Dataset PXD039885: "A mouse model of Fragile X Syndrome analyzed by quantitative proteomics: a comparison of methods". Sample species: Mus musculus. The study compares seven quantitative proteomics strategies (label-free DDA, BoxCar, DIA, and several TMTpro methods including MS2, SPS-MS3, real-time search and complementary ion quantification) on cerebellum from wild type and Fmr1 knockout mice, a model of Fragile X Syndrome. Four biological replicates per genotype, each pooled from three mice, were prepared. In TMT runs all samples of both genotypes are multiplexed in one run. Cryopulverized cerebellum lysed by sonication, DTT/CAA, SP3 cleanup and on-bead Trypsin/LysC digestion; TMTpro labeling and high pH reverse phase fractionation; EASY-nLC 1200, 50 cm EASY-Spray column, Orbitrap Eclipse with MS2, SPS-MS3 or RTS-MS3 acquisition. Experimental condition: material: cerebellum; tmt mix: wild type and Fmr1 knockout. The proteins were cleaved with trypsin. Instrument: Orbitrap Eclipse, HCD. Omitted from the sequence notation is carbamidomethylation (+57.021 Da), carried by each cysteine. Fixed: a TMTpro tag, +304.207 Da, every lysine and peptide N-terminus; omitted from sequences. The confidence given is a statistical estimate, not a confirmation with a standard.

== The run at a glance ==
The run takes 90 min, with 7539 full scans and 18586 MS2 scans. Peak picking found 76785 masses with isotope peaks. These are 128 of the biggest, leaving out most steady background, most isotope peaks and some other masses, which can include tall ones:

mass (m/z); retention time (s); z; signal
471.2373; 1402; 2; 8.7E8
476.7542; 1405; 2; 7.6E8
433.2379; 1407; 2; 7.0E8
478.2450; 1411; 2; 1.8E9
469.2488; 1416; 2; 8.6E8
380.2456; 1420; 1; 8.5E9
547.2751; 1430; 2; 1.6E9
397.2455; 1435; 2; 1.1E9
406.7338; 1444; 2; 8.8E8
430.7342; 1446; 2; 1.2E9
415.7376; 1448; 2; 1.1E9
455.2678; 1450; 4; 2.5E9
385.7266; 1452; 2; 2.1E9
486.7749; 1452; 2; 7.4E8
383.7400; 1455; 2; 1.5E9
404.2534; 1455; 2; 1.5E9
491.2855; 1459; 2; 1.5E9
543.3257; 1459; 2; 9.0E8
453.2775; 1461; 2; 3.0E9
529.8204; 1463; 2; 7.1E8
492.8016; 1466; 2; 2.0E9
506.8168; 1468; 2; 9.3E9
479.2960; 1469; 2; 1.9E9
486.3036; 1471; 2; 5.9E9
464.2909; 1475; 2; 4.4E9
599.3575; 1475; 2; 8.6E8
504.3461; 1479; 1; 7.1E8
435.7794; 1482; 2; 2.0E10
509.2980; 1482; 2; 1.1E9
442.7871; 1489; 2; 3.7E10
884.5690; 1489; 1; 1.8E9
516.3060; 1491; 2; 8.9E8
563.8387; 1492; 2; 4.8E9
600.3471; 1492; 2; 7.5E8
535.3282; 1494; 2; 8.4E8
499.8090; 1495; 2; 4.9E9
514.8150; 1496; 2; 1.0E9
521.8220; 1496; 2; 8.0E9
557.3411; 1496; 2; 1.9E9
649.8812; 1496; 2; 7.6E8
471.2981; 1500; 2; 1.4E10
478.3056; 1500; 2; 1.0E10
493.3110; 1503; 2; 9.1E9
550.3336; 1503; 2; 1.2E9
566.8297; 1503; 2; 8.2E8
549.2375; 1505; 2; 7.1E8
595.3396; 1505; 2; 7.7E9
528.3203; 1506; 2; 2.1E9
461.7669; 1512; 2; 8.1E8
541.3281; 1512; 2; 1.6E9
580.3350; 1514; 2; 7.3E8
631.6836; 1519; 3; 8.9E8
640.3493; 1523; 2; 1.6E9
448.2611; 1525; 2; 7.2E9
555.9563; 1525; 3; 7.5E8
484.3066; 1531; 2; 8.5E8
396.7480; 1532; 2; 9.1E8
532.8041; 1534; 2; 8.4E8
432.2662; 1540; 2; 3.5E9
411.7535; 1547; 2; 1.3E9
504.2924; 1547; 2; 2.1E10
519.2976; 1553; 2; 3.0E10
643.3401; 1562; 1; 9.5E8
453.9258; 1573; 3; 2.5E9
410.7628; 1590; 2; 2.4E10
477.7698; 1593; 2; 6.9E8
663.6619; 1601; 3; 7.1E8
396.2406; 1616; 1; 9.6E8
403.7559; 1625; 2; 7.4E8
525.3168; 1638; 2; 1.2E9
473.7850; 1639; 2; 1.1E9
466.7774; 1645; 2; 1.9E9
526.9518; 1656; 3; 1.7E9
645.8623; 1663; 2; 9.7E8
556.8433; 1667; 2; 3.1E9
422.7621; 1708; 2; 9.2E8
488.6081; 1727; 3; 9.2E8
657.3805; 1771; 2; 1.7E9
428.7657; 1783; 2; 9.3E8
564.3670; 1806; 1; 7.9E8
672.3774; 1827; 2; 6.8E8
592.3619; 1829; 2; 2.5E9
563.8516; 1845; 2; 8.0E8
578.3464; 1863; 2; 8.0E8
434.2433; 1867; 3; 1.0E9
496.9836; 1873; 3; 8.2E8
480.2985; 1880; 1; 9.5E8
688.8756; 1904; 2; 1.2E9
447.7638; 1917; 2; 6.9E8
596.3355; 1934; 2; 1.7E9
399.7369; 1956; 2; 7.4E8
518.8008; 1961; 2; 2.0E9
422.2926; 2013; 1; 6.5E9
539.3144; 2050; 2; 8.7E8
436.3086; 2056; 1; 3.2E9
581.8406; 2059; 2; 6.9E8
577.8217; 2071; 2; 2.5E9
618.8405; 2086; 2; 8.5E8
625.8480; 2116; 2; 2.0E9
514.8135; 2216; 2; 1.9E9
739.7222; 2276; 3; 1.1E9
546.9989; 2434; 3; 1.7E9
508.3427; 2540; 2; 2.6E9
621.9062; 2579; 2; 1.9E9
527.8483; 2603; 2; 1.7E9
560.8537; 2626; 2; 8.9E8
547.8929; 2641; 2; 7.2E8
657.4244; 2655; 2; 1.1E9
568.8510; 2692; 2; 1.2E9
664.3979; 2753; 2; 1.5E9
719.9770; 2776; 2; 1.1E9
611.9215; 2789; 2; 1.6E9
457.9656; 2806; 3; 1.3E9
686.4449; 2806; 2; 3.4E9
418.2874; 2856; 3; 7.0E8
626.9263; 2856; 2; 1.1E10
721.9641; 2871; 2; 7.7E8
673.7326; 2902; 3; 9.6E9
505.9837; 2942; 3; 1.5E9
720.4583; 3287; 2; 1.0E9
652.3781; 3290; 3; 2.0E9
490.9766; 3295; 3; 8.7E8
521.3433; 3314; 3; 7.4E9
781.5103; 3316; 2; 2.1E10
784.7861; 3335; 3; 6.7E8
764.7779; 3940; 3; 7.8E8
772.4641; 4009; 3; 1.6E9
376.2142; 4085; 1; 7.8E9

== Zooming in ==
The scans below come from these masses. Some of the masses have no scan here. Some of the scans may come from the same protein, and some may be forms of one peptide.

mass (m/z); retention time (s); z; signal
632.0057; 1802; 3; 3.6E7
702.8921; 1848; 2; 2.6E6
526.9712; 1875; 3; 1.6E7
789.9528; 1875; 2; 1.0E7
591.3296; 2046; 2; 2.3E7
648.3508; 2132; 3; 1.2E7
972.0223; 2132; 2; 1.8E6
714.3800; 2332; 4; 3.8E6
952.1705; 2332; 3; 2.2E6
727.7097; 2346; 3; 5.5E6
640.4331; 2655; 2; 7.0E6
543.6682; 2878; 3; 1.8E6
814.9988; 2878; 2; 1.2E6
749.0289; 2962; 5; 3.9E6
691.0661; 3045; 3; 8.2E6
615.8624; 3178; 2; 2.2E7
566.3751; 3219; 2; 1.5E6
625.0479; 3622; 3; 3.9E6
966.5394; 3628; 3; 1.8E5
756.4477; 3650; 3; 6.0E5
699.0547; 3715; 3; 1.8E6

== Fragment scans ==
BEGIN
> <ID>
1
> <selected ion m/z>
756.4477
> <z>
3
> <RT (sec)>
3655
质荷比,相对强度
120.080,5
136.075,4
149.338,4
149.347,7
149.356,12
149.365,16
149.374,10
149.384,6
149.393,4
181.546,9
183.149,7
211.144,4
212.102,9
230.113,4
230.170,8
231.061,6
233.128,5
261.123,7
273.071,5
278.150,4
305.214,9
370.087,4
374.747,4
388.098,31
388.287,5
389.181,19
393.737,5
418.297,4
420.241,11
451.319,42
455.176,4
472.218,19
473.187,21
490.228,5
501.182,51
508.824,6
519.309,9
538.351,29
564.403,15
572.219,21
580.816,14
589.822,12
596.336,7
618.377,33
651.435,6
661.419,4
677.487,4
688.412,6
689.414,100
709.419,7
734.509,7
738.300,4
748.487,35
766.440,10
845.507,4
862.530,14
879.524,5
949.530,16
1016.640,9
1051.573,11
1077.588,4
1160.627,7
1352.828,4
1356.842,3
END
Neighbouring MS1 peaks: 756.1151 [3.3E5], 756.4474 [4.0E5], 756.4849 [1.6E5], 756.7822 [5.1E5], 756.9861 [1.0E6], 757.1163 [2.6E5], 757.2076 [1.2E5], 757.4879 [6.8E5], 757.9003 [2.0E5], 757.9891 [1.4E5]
Sequences that fit:
1. GFSIGIGDVTPGQGLLK - 0.99
Identified fragments: {"immonium F": 120.08, "tag ion": 305.21, "y1": 451.32, "y7(2+)": 508.82, "y2": 564.40, "b3": 596.34, "y3": 677.49, "b4": 709.42, "y4": 734.51, "b5": 766.44, "b6": 879.52, "y7": 1016.64, "b8": 1051.57}
Probably mixed in: DVVAPYQTLLNPLSK (3+, m/z 756.11): b2 519.31, y2 538.35, b3 618.38, y3 651.44, b4 689.41, y4 748.49, y5 862.53, b6 949.53, b7 1077.59

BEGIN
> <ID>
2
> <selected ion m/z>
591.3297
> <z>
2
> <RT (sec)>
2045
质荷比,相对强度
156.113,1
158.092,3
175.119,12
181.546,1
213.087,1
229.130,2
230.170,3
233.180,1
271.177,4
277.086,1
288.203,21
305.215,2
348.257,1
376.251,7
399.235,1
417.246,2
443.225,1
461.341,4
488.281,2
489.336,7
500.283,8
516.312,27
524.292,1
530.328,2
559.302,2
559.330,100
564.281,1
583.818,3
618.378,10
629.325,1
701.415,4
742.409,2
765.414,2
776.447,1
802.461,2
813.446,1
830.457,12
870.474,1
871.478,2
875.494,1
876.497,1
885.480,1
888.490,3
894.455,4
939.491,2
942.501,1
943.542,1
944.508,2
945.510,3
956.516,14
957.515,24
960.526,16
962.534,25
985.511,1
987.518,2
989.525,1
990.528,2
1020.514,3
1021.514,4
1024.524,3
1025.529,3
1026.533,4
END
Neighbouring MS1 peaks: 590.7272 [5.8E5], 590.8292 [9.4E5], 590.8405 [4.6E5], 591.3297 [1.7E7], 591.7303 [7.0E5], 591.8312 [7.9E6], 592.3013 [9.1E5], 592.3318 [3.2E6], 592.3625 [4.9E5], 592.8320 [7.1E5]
Sequences that fit:
1. AIEM[+15.9949]ELR - 0.99
Identified fragments: {"y1-NH3": 158.09, "y1": 175.12, "y2-NH3": 271.18, "y2": 288.20, "tag ion": 305.22, "a1": 348.26, "b1": 376.25, "y3-H2O": 399.24, "y3": 417.25, "a2": 461.34, "b2": 489.34, "y4-CH4SO": 500.28, "prec-CH4SO(2+)": 559.33, "y4": 564.28, "b3": 618.38, "y5-CH4SO": 629.33, "b4-CH4SO": 701.42, "y6-CH4SO": 742.41, "b4": 765.41, "b5-CH4SO": 830.46, "b5": 894.46, "b6-CH4SO": 943.54, "b6-H2O": 989.53, "b6-H2O iso1": 990.53}

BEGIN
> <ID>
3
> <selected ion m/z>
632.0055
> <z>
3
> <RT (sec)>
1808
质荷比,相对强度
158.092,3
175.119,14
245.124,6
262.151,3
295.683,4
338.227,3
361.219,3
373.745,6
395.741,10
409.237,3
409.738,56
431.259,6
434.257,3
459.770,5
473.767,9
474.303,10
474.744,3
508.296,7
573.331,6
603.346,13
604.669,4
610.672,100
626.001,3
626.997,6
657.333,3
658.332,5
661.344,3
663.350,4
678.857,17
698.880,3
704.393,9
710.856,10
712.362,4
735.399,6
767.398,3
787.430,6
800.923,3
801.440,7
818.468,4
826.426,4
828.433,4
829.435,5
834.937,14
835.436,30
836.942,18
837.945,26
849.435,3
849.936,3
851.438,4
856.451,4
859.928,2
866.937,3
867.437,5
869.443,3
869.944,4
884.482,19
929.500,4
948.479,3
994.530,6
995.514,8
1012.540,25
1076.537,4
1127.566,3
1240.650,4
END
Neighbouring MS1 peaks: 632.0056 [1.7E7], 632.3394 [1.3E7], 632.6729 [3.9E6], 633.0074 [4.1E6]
Sequences that fit:
1. ERLDQPM[+15.9949]TEIVSR - 0.99
Identified fragments: {"y1-NH3": 158.09, "y1": 175.12, "y2-NH3": 245.12, "y2": 262.15, "b2(2+)": 295.68, "y3": 361.22, "b4(2+)": 409.74, "b1": 434.26, "b5(2+)": 473.77, "y4": 474.30, "y8(2+)": 474.74, "b2-NH3": 573.33, "y5": 603.35, "prec-CH4SO(3+)": 610.67, "prec-H2O(3+)": 626.00, "y6": 704.39, "b9(2+)": 710.86, "b10(2+)": 767.40, "y7-CH4SO": 787.43, "b4-NH3": 801.44, "b4": 818.47, "y8-CH4SO": 884.48, "b5-NH3": 929.50, "y8": 948.48, "y9-CH4SO": 1012.54, "y9": 1076.54, "y10-CH4SO": 1127.57, "y11-CH4SO": 1240.65}

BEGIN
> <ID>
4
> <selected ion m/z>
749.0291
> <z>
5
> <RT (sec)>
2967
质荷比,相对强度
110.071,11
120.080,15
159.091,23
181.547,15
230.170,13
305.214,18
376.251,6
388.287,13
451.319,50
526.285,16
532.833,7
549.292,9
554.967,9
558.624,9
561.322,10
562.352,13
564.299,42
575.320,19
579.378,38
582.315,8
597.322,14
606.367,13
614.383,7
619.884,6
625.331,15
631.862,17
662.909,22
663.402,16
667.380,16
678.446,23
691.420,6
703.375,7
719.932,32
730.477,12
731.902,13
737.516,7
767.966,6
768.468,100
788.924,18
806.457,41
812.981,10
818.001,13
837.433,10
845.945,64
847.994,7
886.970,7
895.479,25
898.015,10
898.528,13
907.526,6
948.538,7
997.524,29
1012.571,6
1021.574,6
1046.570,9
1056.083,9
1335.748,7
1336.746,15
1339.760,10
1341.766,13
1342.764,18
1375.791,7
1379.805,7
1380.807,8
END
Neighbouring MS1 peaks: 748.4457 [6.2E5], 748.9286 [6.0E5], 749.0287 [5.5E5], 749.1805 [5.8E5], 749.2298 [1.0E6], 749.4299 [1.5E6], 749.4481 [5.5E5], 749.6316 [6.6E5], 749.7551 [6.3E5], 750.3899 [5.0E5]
Sequences that fit:
1. TELHLNHLAENNVFGIVPLSKPEEK - 0.99
Identified fragments: {"immonium H": 110.07, "immonium F": 120.08, "tag ion": 305.21, "y1": 451.32, "b11(3+)": 526.29, "y2-H2O": 562.35, "b12(3+)": 564.30, "b7(2+)": 575.32, "b13(3+)": 597.32, "y5(2+)": 619.88, "b8(2+)": 631.86, "y6(2+)": 663.40, "b9(2+)": 667.38, "int(PLSK)": 730.48, "b10(2+)": 731.90, "y8(2+)": 768.47, "b11(2+)": 788.92, "y4": 806.46, "y9(2+)": 818.00, "b12-NH3(2+)": 837.43, "b12(2+)": 845.95, "b13-NH3(2+)": 886.97, "b13(2+)": 895.48, "b5": 898.53, "y20(3+)": 948.54, "b15(2+)": 997.52, "b6": 1012.57}

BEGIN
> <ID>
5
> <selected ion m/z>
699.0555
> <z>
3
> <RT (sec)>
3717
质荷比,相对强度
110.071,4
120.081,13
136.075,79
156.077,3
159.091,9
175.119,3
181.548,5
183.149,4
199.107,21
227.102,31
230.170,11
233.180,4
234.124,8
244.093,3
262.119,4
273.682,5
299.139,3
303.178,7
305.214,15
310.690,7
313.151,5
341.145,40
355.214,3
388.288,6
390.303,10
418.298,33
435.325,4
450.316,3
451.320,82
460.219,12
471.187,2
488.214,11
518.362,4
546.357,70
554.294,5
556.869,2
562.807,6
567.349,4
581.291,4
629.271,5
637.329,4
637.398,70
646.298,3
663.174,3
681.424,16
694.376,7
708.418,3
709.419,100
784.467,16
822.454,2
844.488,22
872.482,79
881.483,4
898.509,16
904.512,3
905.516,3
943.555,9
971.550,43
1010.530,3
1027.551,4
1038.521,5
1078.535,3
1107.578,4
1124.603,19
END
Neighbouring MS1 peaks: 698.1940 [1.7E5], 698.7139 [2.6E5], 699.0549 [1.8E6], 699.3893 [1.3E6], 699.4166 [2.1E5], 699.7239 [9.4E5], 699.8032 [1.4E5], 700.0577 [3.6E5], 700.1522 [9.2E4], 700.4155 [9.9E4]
Sequences that fit:
1. LQYYVPENFWK - 0.99
Identified fragments: {"immonium F": 120.08, "immonium Y": 136.08, "immonium W": 159.09, "int(PE-CO)": 199.11, "int(PE)": 227.10, "int(NF-CO)": 234.12, "int(EN)": 244.09, "int(NF)": 262.12, "tag ion": 305.21, "y2-NH3(2+)": 310.69, "int(PEN)": 341.15, "a1": 390.30, "b1": 418.30, "y1": 451.32, "int(PENF)": 488.21, "a2": 518.36, "b2": 546.36, "y6-NH3(2+)": 554.29, "y6(2+)": 562.81, "y2": 637.40, "a3": 681.42, "b3": 709.42, "y3": 784.47, "a4": 844.49, "b4": 872.48, "y4-NH3": 881.48, "y4": 898.51, "a5": 943.56, "b5": 971.55, "y5-NH3": 1010.53, "y5": 1027.55, "y6-NH3": 1107.58, "y6": 1124.60}

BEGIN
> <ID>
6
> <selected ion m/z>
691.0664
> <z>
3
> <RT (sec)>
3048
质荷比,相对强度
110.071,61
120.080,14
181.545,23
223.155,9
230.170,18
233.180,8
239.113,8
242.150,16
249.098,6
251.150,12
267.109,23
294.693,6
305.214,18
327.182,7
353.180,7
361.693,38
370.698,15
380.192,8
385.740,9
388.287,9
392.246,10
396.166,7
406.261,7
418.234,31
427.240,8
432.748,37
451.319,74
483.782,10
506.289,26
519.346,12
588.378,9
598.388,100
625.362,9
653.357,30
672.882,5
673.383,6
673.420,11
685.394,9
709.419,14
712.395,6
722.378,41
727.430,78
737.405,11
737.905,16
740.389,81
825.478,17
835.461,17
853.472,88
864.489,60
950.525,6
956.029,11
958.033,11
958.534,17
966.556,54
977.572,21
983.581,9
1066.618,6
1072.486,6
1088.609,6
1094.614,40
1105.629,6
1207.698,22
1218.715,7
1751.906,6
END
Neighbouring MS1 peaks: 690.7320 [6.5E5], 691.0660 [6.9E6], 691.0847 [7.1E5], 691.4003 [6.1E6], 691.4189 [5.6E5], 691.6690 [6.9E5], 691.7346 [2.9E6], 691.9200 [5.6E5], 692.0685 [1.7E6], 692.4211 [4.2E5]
Sequences that fit:
1. SNFSILQLHEFK - 0.99
Identified fragments: {"immonium H": 110.07, "immonium F": 120.08, "int(LH-CO)": 223.16, "int(HE-CO)": 239.11, "int(LQ)": 242.15, "int(HE-H2O)": 249.10, "int(LH)": 251.15, "int(HE)": 267.11, "tag ion": 305.21, "int(LHE)": 380.19, "b1": 392.25, "y4(2+)": 432.75, "y1": 451.32, "b2": 506.29, "y2": 598.39, "a3": 625.36, "b3": 653.36, "b9(2+)": 672.88, "b9(2+) iso1": 673.38, "prec-NH3(3+)": 685.39, "y3-H2O": 709.42, "a4": 712.40, "b4-H2O": 722.38, "y3": 727.43, "b10(2+)": 737.41, "b10(2+) iso1": 737.91, "b4": 740.39, "a5": 825.48, "b5-H2O": 835.46, "b5": 853.47, "y4": 864.49, "b6": 966.56, "y5": 977.57, "a7": 1066.62, "y6-NH3": 1088.61, "b7": 1094.61, "y6": 1105.63, "b8": 1207.70, "y7": 1218.72}

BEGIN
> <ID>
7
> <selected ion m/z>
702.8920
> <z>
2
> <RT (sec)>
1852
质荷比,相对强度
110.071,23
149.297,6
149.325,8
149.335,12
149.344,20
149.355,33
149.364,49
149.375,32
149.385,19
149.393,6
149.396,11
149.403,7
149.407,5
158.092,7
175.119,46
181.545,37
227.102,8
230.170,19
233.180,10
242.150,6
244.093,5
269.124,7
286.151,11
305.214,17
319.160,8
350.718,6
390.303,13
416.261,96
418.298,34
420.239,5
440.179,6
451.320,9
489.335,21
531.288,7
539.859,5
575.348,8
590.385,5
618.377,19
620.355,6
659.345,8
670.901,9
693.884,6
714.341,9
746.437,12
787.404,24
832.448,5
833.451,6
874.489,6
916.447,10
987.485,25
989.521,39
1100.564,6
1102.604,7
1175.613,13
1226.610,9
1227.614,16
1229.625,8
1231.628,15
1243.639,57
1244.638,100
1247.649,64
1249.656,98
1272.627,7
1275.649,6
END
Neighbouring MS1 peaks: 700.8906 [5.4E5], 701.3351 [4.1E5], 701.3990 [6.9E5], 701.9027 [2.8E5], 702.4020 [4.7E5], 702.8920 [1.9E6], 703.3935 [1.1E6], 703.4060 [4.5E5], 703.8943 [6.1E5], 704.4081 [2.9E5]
Sequences that fit:
1. LAEQQDLQR - 0.99
Identified fragments: {"y1-NH3": 158.09, "y1": 175.12, "y2-NH3": 286.15, "tag ion": 305.21, "a1": 390.30, "y3": 416.26, "b1": 418.30, "b2": 489.34, "y4": 531.29, "a3": 590.39, "b3": 618.38, "y5": 659.35, "prec-H2O(2+)": 693.88, "b4": 746.44, "y6": 787.40, "b5": 874.49, "y7": 916.45, "y8": 987.49, "b6": 989.52, "b7": 1102.60}

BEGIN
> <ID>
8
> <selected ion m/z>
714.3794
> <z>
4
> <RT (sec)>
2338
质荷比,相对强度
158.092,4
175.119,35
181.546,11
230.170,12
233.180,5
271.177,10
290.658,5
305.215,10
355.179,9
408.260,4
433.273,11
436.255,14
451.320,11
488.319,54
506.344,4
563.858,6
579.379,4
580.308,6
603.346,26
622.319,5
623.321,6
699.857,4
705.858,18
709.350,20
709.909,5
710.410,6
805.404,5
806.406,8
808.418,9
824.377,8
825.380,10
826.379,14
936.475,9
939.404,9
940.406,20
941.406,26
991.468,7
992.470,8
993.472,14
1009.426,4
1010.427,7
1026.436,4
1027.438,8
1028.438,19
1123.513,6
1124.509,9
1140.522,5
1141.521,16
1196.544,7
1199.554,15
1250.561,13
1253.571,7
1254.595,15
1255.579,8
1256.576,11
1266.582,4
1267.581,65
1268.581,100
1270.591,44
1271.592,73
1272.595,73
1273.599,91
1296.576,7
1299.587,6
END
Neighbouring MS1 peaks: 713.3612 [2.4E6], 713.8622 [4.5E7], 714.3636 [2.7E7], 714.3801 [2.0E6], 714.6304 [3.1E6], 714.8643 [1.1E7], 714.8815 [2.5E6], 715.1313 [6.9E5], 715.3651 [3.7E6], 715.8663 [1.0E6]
Sequences that fit:
1. QM[+15.9949]EVQLEEEYEDKQK - 0.90
Identified fragments: {"tag ion": 305.22, "b1": 433.27, "y1": 451.32, "y3(2+)": 506.34, "y4(2+)": 563.86, "y2": 579.38, "b2": 580.31, "b3": 709.35, "y6(2+)": 709.91, "y6(2+) iso1": 710.41, "b4": 808.42, "b5": 936.48}
Probably mixed in: MGESDDSILR (2+, m/z 713.86): y1 175.12, y4 488.32, y5 603.35, b3 622.32, y7 805.40, b5 824.38, b6 939.40, y9 991.47, b7 1026.44

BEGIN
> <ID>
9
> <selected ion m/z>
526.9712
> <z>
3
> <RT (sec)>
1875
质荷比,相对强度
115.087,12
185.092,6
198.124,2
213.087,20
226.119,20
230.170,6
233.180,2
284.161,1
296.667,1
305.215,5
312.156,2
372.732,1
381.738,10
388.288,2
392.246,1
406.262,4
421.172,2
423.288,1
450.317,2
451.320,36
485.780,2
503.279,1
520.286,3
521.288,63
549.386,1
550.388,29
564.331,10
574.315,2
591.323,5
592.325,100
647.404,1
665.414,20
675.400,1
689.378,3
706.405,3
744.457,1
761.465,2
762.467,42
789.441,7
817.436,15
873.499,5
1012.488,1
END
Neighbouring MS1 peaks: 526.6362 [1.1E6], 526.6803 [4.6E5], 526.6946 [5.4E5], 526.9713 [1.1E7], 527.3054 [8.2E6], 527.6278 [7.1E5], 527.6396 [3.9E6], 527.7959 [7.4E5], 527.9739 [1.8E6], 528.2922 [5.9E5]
Sequences that fit:
1. TDAPQPDVK - 0.99
Identified fragments: {"int(PD-CO)": 185.09, "int(PQ-CO)": 198.12, "int(PD)": 213.09, "int(PQ)": 226.12, "tag ion": 305.22, "int(PDV)": 312.16, "y4-H2O(2+)": 372.73, "y4(2+)": 381.74, "b1": 406.26, "y1": 451.32, "y6-NH3(2+)": 485.78, "b2-H2O": 503.28, "b2": 521.29, "y2": 550.39, "a3": 564.33, "b3-H2O": 574.32, "b3": 592.33, "y3-H2O": 647.40, "y3": 665.41, "b4": 689.38, "y4-H2O": 744.46, "y4": 762.47, "a5": 789.44, "b5": 817.44, "y5-NH3": 873.50, "b7-NH3": 1012.49}

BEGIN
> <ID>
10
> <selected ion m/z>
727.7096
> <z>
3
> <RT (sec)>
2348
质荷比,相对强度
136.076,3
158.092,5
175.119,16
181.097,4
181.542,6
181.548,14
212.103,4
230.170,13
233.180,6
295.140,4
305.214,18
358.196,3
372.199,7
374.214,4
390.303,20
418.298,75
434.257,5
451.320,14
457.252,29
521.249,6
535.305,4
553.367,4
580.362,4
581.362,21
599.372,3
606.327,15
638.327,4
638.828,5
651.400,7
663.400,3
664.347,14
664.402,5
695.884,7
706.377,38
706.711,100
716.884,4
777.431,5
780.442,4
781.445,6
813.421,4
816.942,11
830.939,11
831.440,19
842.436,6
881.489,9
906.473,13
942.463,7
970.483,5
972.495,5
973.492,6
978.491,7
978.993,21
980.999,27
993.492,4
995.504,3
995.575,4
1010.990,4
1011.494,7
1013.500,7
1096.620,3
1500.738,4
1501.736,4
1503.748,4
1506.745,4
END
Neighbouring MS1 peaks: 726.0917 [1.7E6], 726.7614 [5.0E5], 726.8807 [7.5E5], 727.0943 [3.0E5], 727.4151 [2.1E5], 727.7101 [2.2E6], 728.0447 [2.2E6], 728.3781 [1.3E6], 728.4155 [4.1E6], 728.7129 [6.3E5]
Sequences that fit:
1. ETELELREQLDM[+15.9949]AGAR - 0.90
Identified fragments: {"y1-NH3": 158.09, "y1": 175.12, "tag ion": 305.21, "y4": 374.21, "b1": 434.26, "y5-CH4SO": 457.25, "y5": 521.25, "b2": 535.31, "y11-CH4SO(2+)": 606.33, "y11(2+)": 638.33, "y11(2+) iso1": 638.83, "b3": 664.35, "prec-CH4SO(3+)": 706.38, "b9(2+)": 716.88, "b4": 777.43, "y8-CH4SO": 813.42, "b11(2+)": 830.94, "b11(2+) iso1": 831.44, "b5": 906.47, "y9-CH4SO": 942.46, "y13-NH3": 1500.74, "y13-NH3 iso1": 1501.74}

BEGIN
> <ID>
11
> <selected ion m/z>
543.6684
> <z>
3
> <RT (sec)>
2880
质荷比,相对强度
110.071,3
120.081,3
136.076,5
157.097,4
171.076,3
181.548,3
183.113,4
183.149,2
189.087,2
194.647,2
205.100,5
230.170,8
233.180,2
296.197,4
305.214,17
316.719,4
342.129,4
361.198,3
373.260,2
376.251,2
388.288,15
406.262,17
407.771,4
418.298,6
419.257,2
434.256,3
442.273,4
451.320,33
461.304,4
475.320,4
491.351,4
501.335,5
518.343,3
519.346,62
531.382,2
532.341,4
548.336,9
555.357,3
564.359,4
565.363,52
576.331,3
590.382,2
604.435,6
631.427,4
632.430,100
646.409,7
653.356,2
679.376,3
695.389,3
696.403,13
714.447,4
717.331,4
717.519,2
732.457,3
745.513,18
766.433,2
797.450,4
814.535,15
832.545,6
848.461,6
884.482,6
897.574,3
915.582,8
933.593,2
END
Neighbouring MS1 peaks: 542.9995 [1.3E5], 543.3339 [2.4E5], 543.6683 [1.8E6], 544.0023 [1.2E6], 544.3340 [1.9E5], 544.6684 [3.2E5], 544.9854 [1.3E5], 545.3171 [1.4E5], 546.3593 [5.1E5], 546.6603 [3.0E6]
Sequences that fit:
1. TILISTMNK - 0.99
Identified fragments: {"int(ST-H2O)": 171.08, "int(ST)": 189.09, "tag ion": 305.21, "b1": 406.26, "y1": 451.32, "a2": 491.35, "b2-H2O": 501.34, "b2": 519.35, "y2-NH3": 548.34, "y2": 565.36, "a3": 604.44, "b3": 632.43, "y3-NH3": 679.38, "y3": 696.40, "a4": 717.52, "b4": 745.51, "y4": 797.45, "b5-H2O": 814.54, "b5": 832.55, "y5": 884.48, "b6-H2O": 915.58, "b6": 933.59}

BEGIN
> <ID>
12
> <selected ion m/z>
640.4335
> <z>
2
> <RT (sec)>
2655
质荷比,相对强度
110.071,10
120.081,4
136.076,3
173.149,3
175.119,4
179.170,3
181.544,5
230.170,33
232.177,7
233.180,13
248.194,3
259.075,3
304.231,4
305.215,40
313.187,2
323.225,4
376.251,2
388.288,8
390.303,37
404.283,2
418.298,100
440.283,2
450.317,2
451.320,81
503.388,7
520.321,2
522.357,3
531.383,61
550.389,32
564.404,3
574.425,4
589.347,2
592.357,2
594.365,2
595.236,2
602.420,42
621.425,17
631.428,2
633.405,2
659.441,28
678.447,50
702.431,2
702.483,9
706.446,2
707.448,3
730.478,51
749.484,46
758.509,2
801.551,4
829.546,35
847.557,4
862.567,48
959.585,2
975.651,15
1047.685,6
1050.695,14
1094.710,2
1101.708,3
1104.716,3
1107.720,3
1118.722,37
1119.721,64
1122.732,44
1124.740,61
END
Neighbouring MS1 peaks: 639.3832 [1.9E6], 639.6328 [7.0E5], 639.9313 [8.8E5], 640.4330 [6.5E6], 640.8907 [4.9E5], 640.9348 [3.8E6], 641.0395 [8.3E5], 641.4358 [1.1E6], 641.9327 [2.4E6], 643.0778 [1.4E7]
Sequences that fit:
1. LLAGAVK - 0.99
Identified fragments: {"tag ion": 305.22, "int(LAGA)": 313.19, "a1": 390.30, "b1": 418.30, "y1": 451.32, "a2": 503.39, "b2": 531.38, "y2": 550.39, "a3": 574.43, "b3": 602.42, "y3": 621.43, "prec-H2O(2+)": 631.43, "b4": 659.44, "y4": 678.45, "a5": 702.48, "b5": 730.48, "y5": 749.48, "a6": 801.55, "b6": 829.55, "y6": 862.57}

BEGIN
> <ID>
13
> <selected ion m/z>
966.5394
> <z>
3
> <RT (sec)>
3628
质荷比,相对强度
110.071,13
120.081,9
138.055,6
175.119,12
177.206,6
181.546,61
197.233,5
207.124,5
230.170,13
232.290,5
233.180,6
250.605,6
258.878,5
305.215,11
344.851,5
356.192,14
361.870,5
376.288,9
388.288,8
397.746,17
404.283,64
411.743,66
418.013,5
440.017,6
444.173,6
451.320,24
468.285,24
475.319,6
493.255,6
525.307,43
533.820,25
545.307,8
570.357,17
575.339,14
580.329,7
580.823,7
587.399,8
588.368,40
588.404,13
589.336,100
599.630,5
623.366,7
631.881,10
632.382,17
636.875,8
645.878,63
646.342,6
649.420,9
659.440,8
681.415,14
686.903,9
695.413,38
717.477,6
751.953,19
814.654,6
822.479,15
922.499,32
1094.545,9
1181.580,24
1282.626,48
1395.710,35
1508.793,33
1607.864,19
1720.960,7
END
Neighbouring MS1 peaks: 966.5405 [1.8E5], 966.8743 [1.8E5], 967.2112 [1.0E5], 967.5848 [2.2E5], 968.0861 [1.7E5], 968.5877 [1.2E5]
Sequences that fit:
1. VPSPHLNQLVILTSGDTLYGLAER - 0.99
Identified fragments: {"immonium H": 110.07, "y1": 175.12, "tag ion": 305.22, "int(LNQ)": 356.19, "a1": 376.29, "b1": 404.28, "b5(2+)": 411.74, "b6(2+)": 468.29, "int(HLNQ)": 493.26, "b7(2+)": 525.31, "y5": 545.31, "b3-H2O": 570.36, "b8-H2O(2+)": 580.33, "b8-NH3(2+)": 580.82, "b3": 588.37, "b8(2+)": 589.34, "b9-H2O(2+)": 636.88, "b9(2+)": 645.88, "b10-NH3(2+)": 686.90, "b10(2+)": 695.41, "b11(2+)": 751.95, "b5": 822.48, "y8": 922.50, "y10": 1094.55, "y11": 1181.58, "y12": 1282.63, "y13": 1395.71, "y14": 1508.79, "y15": 1607.86, "y16": 1720.96}

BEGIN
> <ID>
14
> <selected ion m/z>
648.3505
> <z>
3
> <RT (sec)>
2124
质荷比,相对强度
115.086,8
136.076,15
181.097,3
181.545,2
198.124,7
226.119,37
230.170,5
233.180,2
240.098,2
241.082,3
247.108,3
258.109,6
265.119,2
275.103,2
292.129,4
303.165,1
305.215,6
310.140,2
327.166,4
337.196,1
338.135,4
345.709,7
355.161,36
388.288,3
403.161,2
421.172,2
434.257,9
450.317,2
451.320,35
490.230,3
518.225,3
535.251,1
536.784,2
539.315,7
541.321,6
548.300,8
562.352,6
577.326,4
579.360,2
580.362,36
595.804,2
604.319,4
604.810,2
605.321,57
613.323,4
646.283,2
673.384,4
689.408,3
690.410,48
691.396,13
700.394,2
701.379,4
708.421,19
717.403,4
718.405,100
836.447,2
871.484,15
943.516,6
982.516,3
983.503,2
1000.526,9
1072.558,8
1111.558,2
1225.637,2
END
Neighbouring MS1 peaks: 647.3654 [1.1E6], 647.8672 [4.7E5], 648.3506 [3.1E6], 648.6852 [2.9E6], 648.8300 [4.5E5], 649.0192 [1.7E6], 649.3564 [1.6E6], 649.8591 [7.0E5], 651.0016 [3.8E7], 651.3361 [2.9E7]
Sequences that fit:
1. ENGLPQEYQEK - 0.99
Identified fragments: {"immonium Y": 136.08, "int(PQ-CO)": 198.12, "int(PQ)": 226.12, "int(QE-H2O)": 240.10, "int(QE)": 258.11, "int(YQ)": 292.13, "tag ion": 305.22, "y3-H2O(2+)": 345.71, "int(PQE)": 355.16, "int(QEY-H2O)": 403.16, "int(QEY)": 421.17, "b1": 434.26, "y1": 451.32, "int(PQEY)": 518.23, "b2": 548.30, "y2-H2O": 562.35, "a3": 577.33, "y2": 580.36, "y7-H2O(2+)": 604.32, "y7-NH3(2+)": 604.81, "b3": 605.32, "y7(2+)": 613.32, "int(PQEYQ)": 646.28, "y3-H2O": 690.41, "y3-NH3": 691.40, "b4-H2O": 700.39, "b4-NH3": 701.38, "y3": 708.42, "b4": 718.41, "y4": 871.48, "b6": 943.52, "y5-H2O": 982.52, "y5-NH3": 983.50, "y5": 1000.53, "b7": 1072.56, "y6-NH3": 1111.56, "y7": 1225.64}

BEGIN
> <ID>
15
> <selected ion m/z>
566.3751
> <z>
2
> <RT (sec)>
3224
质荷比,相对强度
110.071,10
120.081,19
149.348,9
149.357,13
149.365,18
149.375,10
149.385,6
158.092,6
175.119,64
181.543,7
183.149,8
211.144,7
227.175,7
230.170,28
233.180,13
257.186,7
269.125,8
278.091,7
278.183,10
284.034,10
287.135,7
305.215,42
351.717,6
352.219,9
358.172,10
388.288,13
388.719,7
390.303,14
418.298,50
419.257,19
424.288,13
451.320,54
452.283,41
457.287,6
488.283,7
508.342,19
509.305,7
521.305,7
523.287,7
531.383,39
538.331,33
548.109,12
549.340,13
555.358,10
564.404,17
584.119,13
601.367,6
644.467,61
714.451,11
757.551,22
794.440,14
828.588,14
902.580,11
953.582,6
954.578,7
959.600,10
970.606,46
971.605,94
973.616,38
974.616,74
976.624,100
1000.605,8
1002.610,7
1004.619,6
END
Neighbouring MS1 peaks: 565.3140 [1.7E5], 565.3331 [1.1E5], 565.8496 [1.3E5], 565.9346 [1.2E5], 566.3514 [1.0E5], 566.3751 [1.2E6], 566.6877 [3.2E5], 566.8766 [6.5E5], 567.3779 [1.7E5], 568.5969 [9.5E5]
Sequences that fit:
1. LLLLAER - 0.99
Identified fragments: {"y1-NH3": 158.09, "y1": 175.12, "y2-NH3": 287.14, "tag ion": 305.22, "y3-NH3": 358.17, "a1": 390.30, "b1": 418.30, "y4": 488.28, "b2": 531.38, "y5": 601.37, "b3": 644.47, "y6": 714.45, "b4": 757.55, "b5": 828.59}

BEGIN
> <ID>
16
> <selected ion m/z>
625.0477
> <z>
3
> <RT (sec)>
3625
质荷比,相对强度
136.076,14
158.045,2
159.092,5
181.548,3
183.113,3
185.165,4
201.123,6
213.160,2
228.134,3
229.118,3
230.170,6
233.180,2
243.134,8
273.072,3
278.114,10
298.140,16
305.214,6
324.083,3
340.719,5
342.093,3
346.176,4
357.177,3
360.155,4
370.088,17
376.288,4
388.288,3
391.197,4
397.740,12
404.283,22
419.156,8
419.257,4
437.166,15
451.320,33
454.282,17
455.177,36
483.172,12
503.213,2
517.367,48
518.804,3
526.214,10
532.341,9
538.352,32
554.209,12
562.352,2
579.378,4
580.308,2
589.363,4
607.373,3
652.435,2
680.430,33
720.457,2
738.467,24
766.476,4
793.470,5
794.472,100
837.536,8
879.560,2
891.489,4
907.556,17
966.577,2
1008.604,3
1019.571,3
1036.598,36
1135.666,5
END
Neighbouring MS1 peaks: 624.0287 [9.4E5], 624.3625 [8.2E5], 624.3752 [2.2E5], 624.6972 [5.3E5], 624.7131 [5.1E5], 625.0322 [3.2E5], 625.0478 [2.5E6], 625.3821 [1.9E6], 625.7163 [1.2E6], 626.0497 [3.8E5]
Sequences that fit:
1. VLYNLEVLSSK - 0.99
Identified fragments: {"immonium Y": 136.08, "int(LS-H2O)": 183.11, "int(VL-CO)": 185.17, "int(LS)": 201.12, "int(VL)": 213.16, "int(NL)": 228.13, "int(EV)": 229.12, "int(LE)": 243.13, "int(YN)": 278.11, "tag ion": 305.21, "int(NLE)": 357.18, "a1": 376.29, "int(LYN)": 391.20, "b1": 404.28, "y1": 451.32, "b2": 517.37, "y2": 538.35, "y3-H2O": 607.37, "a3": 652.44, "b3": 680.43, "y4-H2O": 720.46, "y4": 738.47, "a4": 766.48, "b4": 794.47, "y5": 837.54, "a5": 879.56, "b5": 907.56, "y6": 966.58, "a6": 1008.60, "b6-NH3": 1019.57, "b6": 1036.60, "b7": 1135.67}

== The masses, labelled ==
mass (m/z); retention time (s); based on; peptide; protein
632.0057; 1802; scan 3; ERLDQPM[+15.9949]TEIVSR; Uba1
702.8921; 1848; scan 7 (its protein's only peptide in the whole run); LAEQQDLQR; Syne2 (rests on one peptide)
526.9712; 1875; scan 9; TDAPQPDVK; Canx
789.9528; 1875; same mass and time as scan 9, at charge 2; TDAPQPDVK; Canx
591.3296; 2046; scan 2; AIEM[+15.9949]ELR; Dctn1
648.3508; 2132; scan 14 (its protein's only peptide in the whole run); ENGLPQEYQEK; Ggct (rests on one peptide)
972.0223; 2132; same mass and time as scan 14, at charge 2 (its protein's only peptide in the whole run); ENGLPQEYQEK; Ggct (rests on one peptide)
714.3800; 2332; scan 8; QM[+15.9949]EVQLEEEYEDKQK; Myo18a
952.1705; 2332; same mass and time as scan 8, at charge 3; QM[+15.9949]EVQLEEEYEDKQK; Myo18a
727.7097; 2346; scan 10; ETELELREQLDM[+15.9949]AGAR; Dctn1
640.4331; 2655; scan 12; LLAGAVK; Psme3ip1
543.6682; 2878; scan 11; TILISTMNK; Dctn1
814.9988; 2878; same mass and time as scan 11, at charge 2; TILISTMNK; Dctn1
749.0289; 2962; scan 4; TELHLNHLAENNVFGIVPLSKPEEK; Myo18a
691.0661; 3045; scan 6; SNFSILQLHEFK; Vps50
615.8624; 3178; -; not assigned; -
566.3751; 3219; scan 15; LLLLAER; Usp24 (or a close relative)
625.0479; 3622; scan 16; VLYNLEVLSSK; Usp24
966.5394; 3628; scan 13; VPSPHLNQLVILTSGDTLYGLAER; Vps50
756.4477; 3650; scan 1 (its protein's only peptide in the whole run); GFSIGIGDVTPGQGLLK; Polr3a (rests on one peptide)
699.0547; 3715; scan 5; LQYYVPENFWK; Usp24

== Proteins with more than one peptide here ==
- Scans 2, 10 and 11: 3 peptides of Dynactin subunit 1 (Dctn1, O08788). These scans cover residues 480-495, 568-574 and 894-902 of its 1281 residues.
- Scans 4 and 8: 2 peptides of Unconventional myosin-XVIIIa (Myo18a, Q9JMH9). These scans cover residues 611-635 and 1606-1620 of its 2050 residues.
- Scans 5, 15 and 16: 3 peptides of Ubiquitin carboxyl-terminal hydrolase 24 (Usp24, B1AY13). These scans cover residues 924-930, 1171-1181 and 1744-1754 of its 2617 residues. 1 of the peptides could also come from a close relative.
- Scans 6 and 13: 2 peptides of Syndetin (Vps50, Q8CI71). These scans cover residues 476-487 and 706-729 of its 964 residues.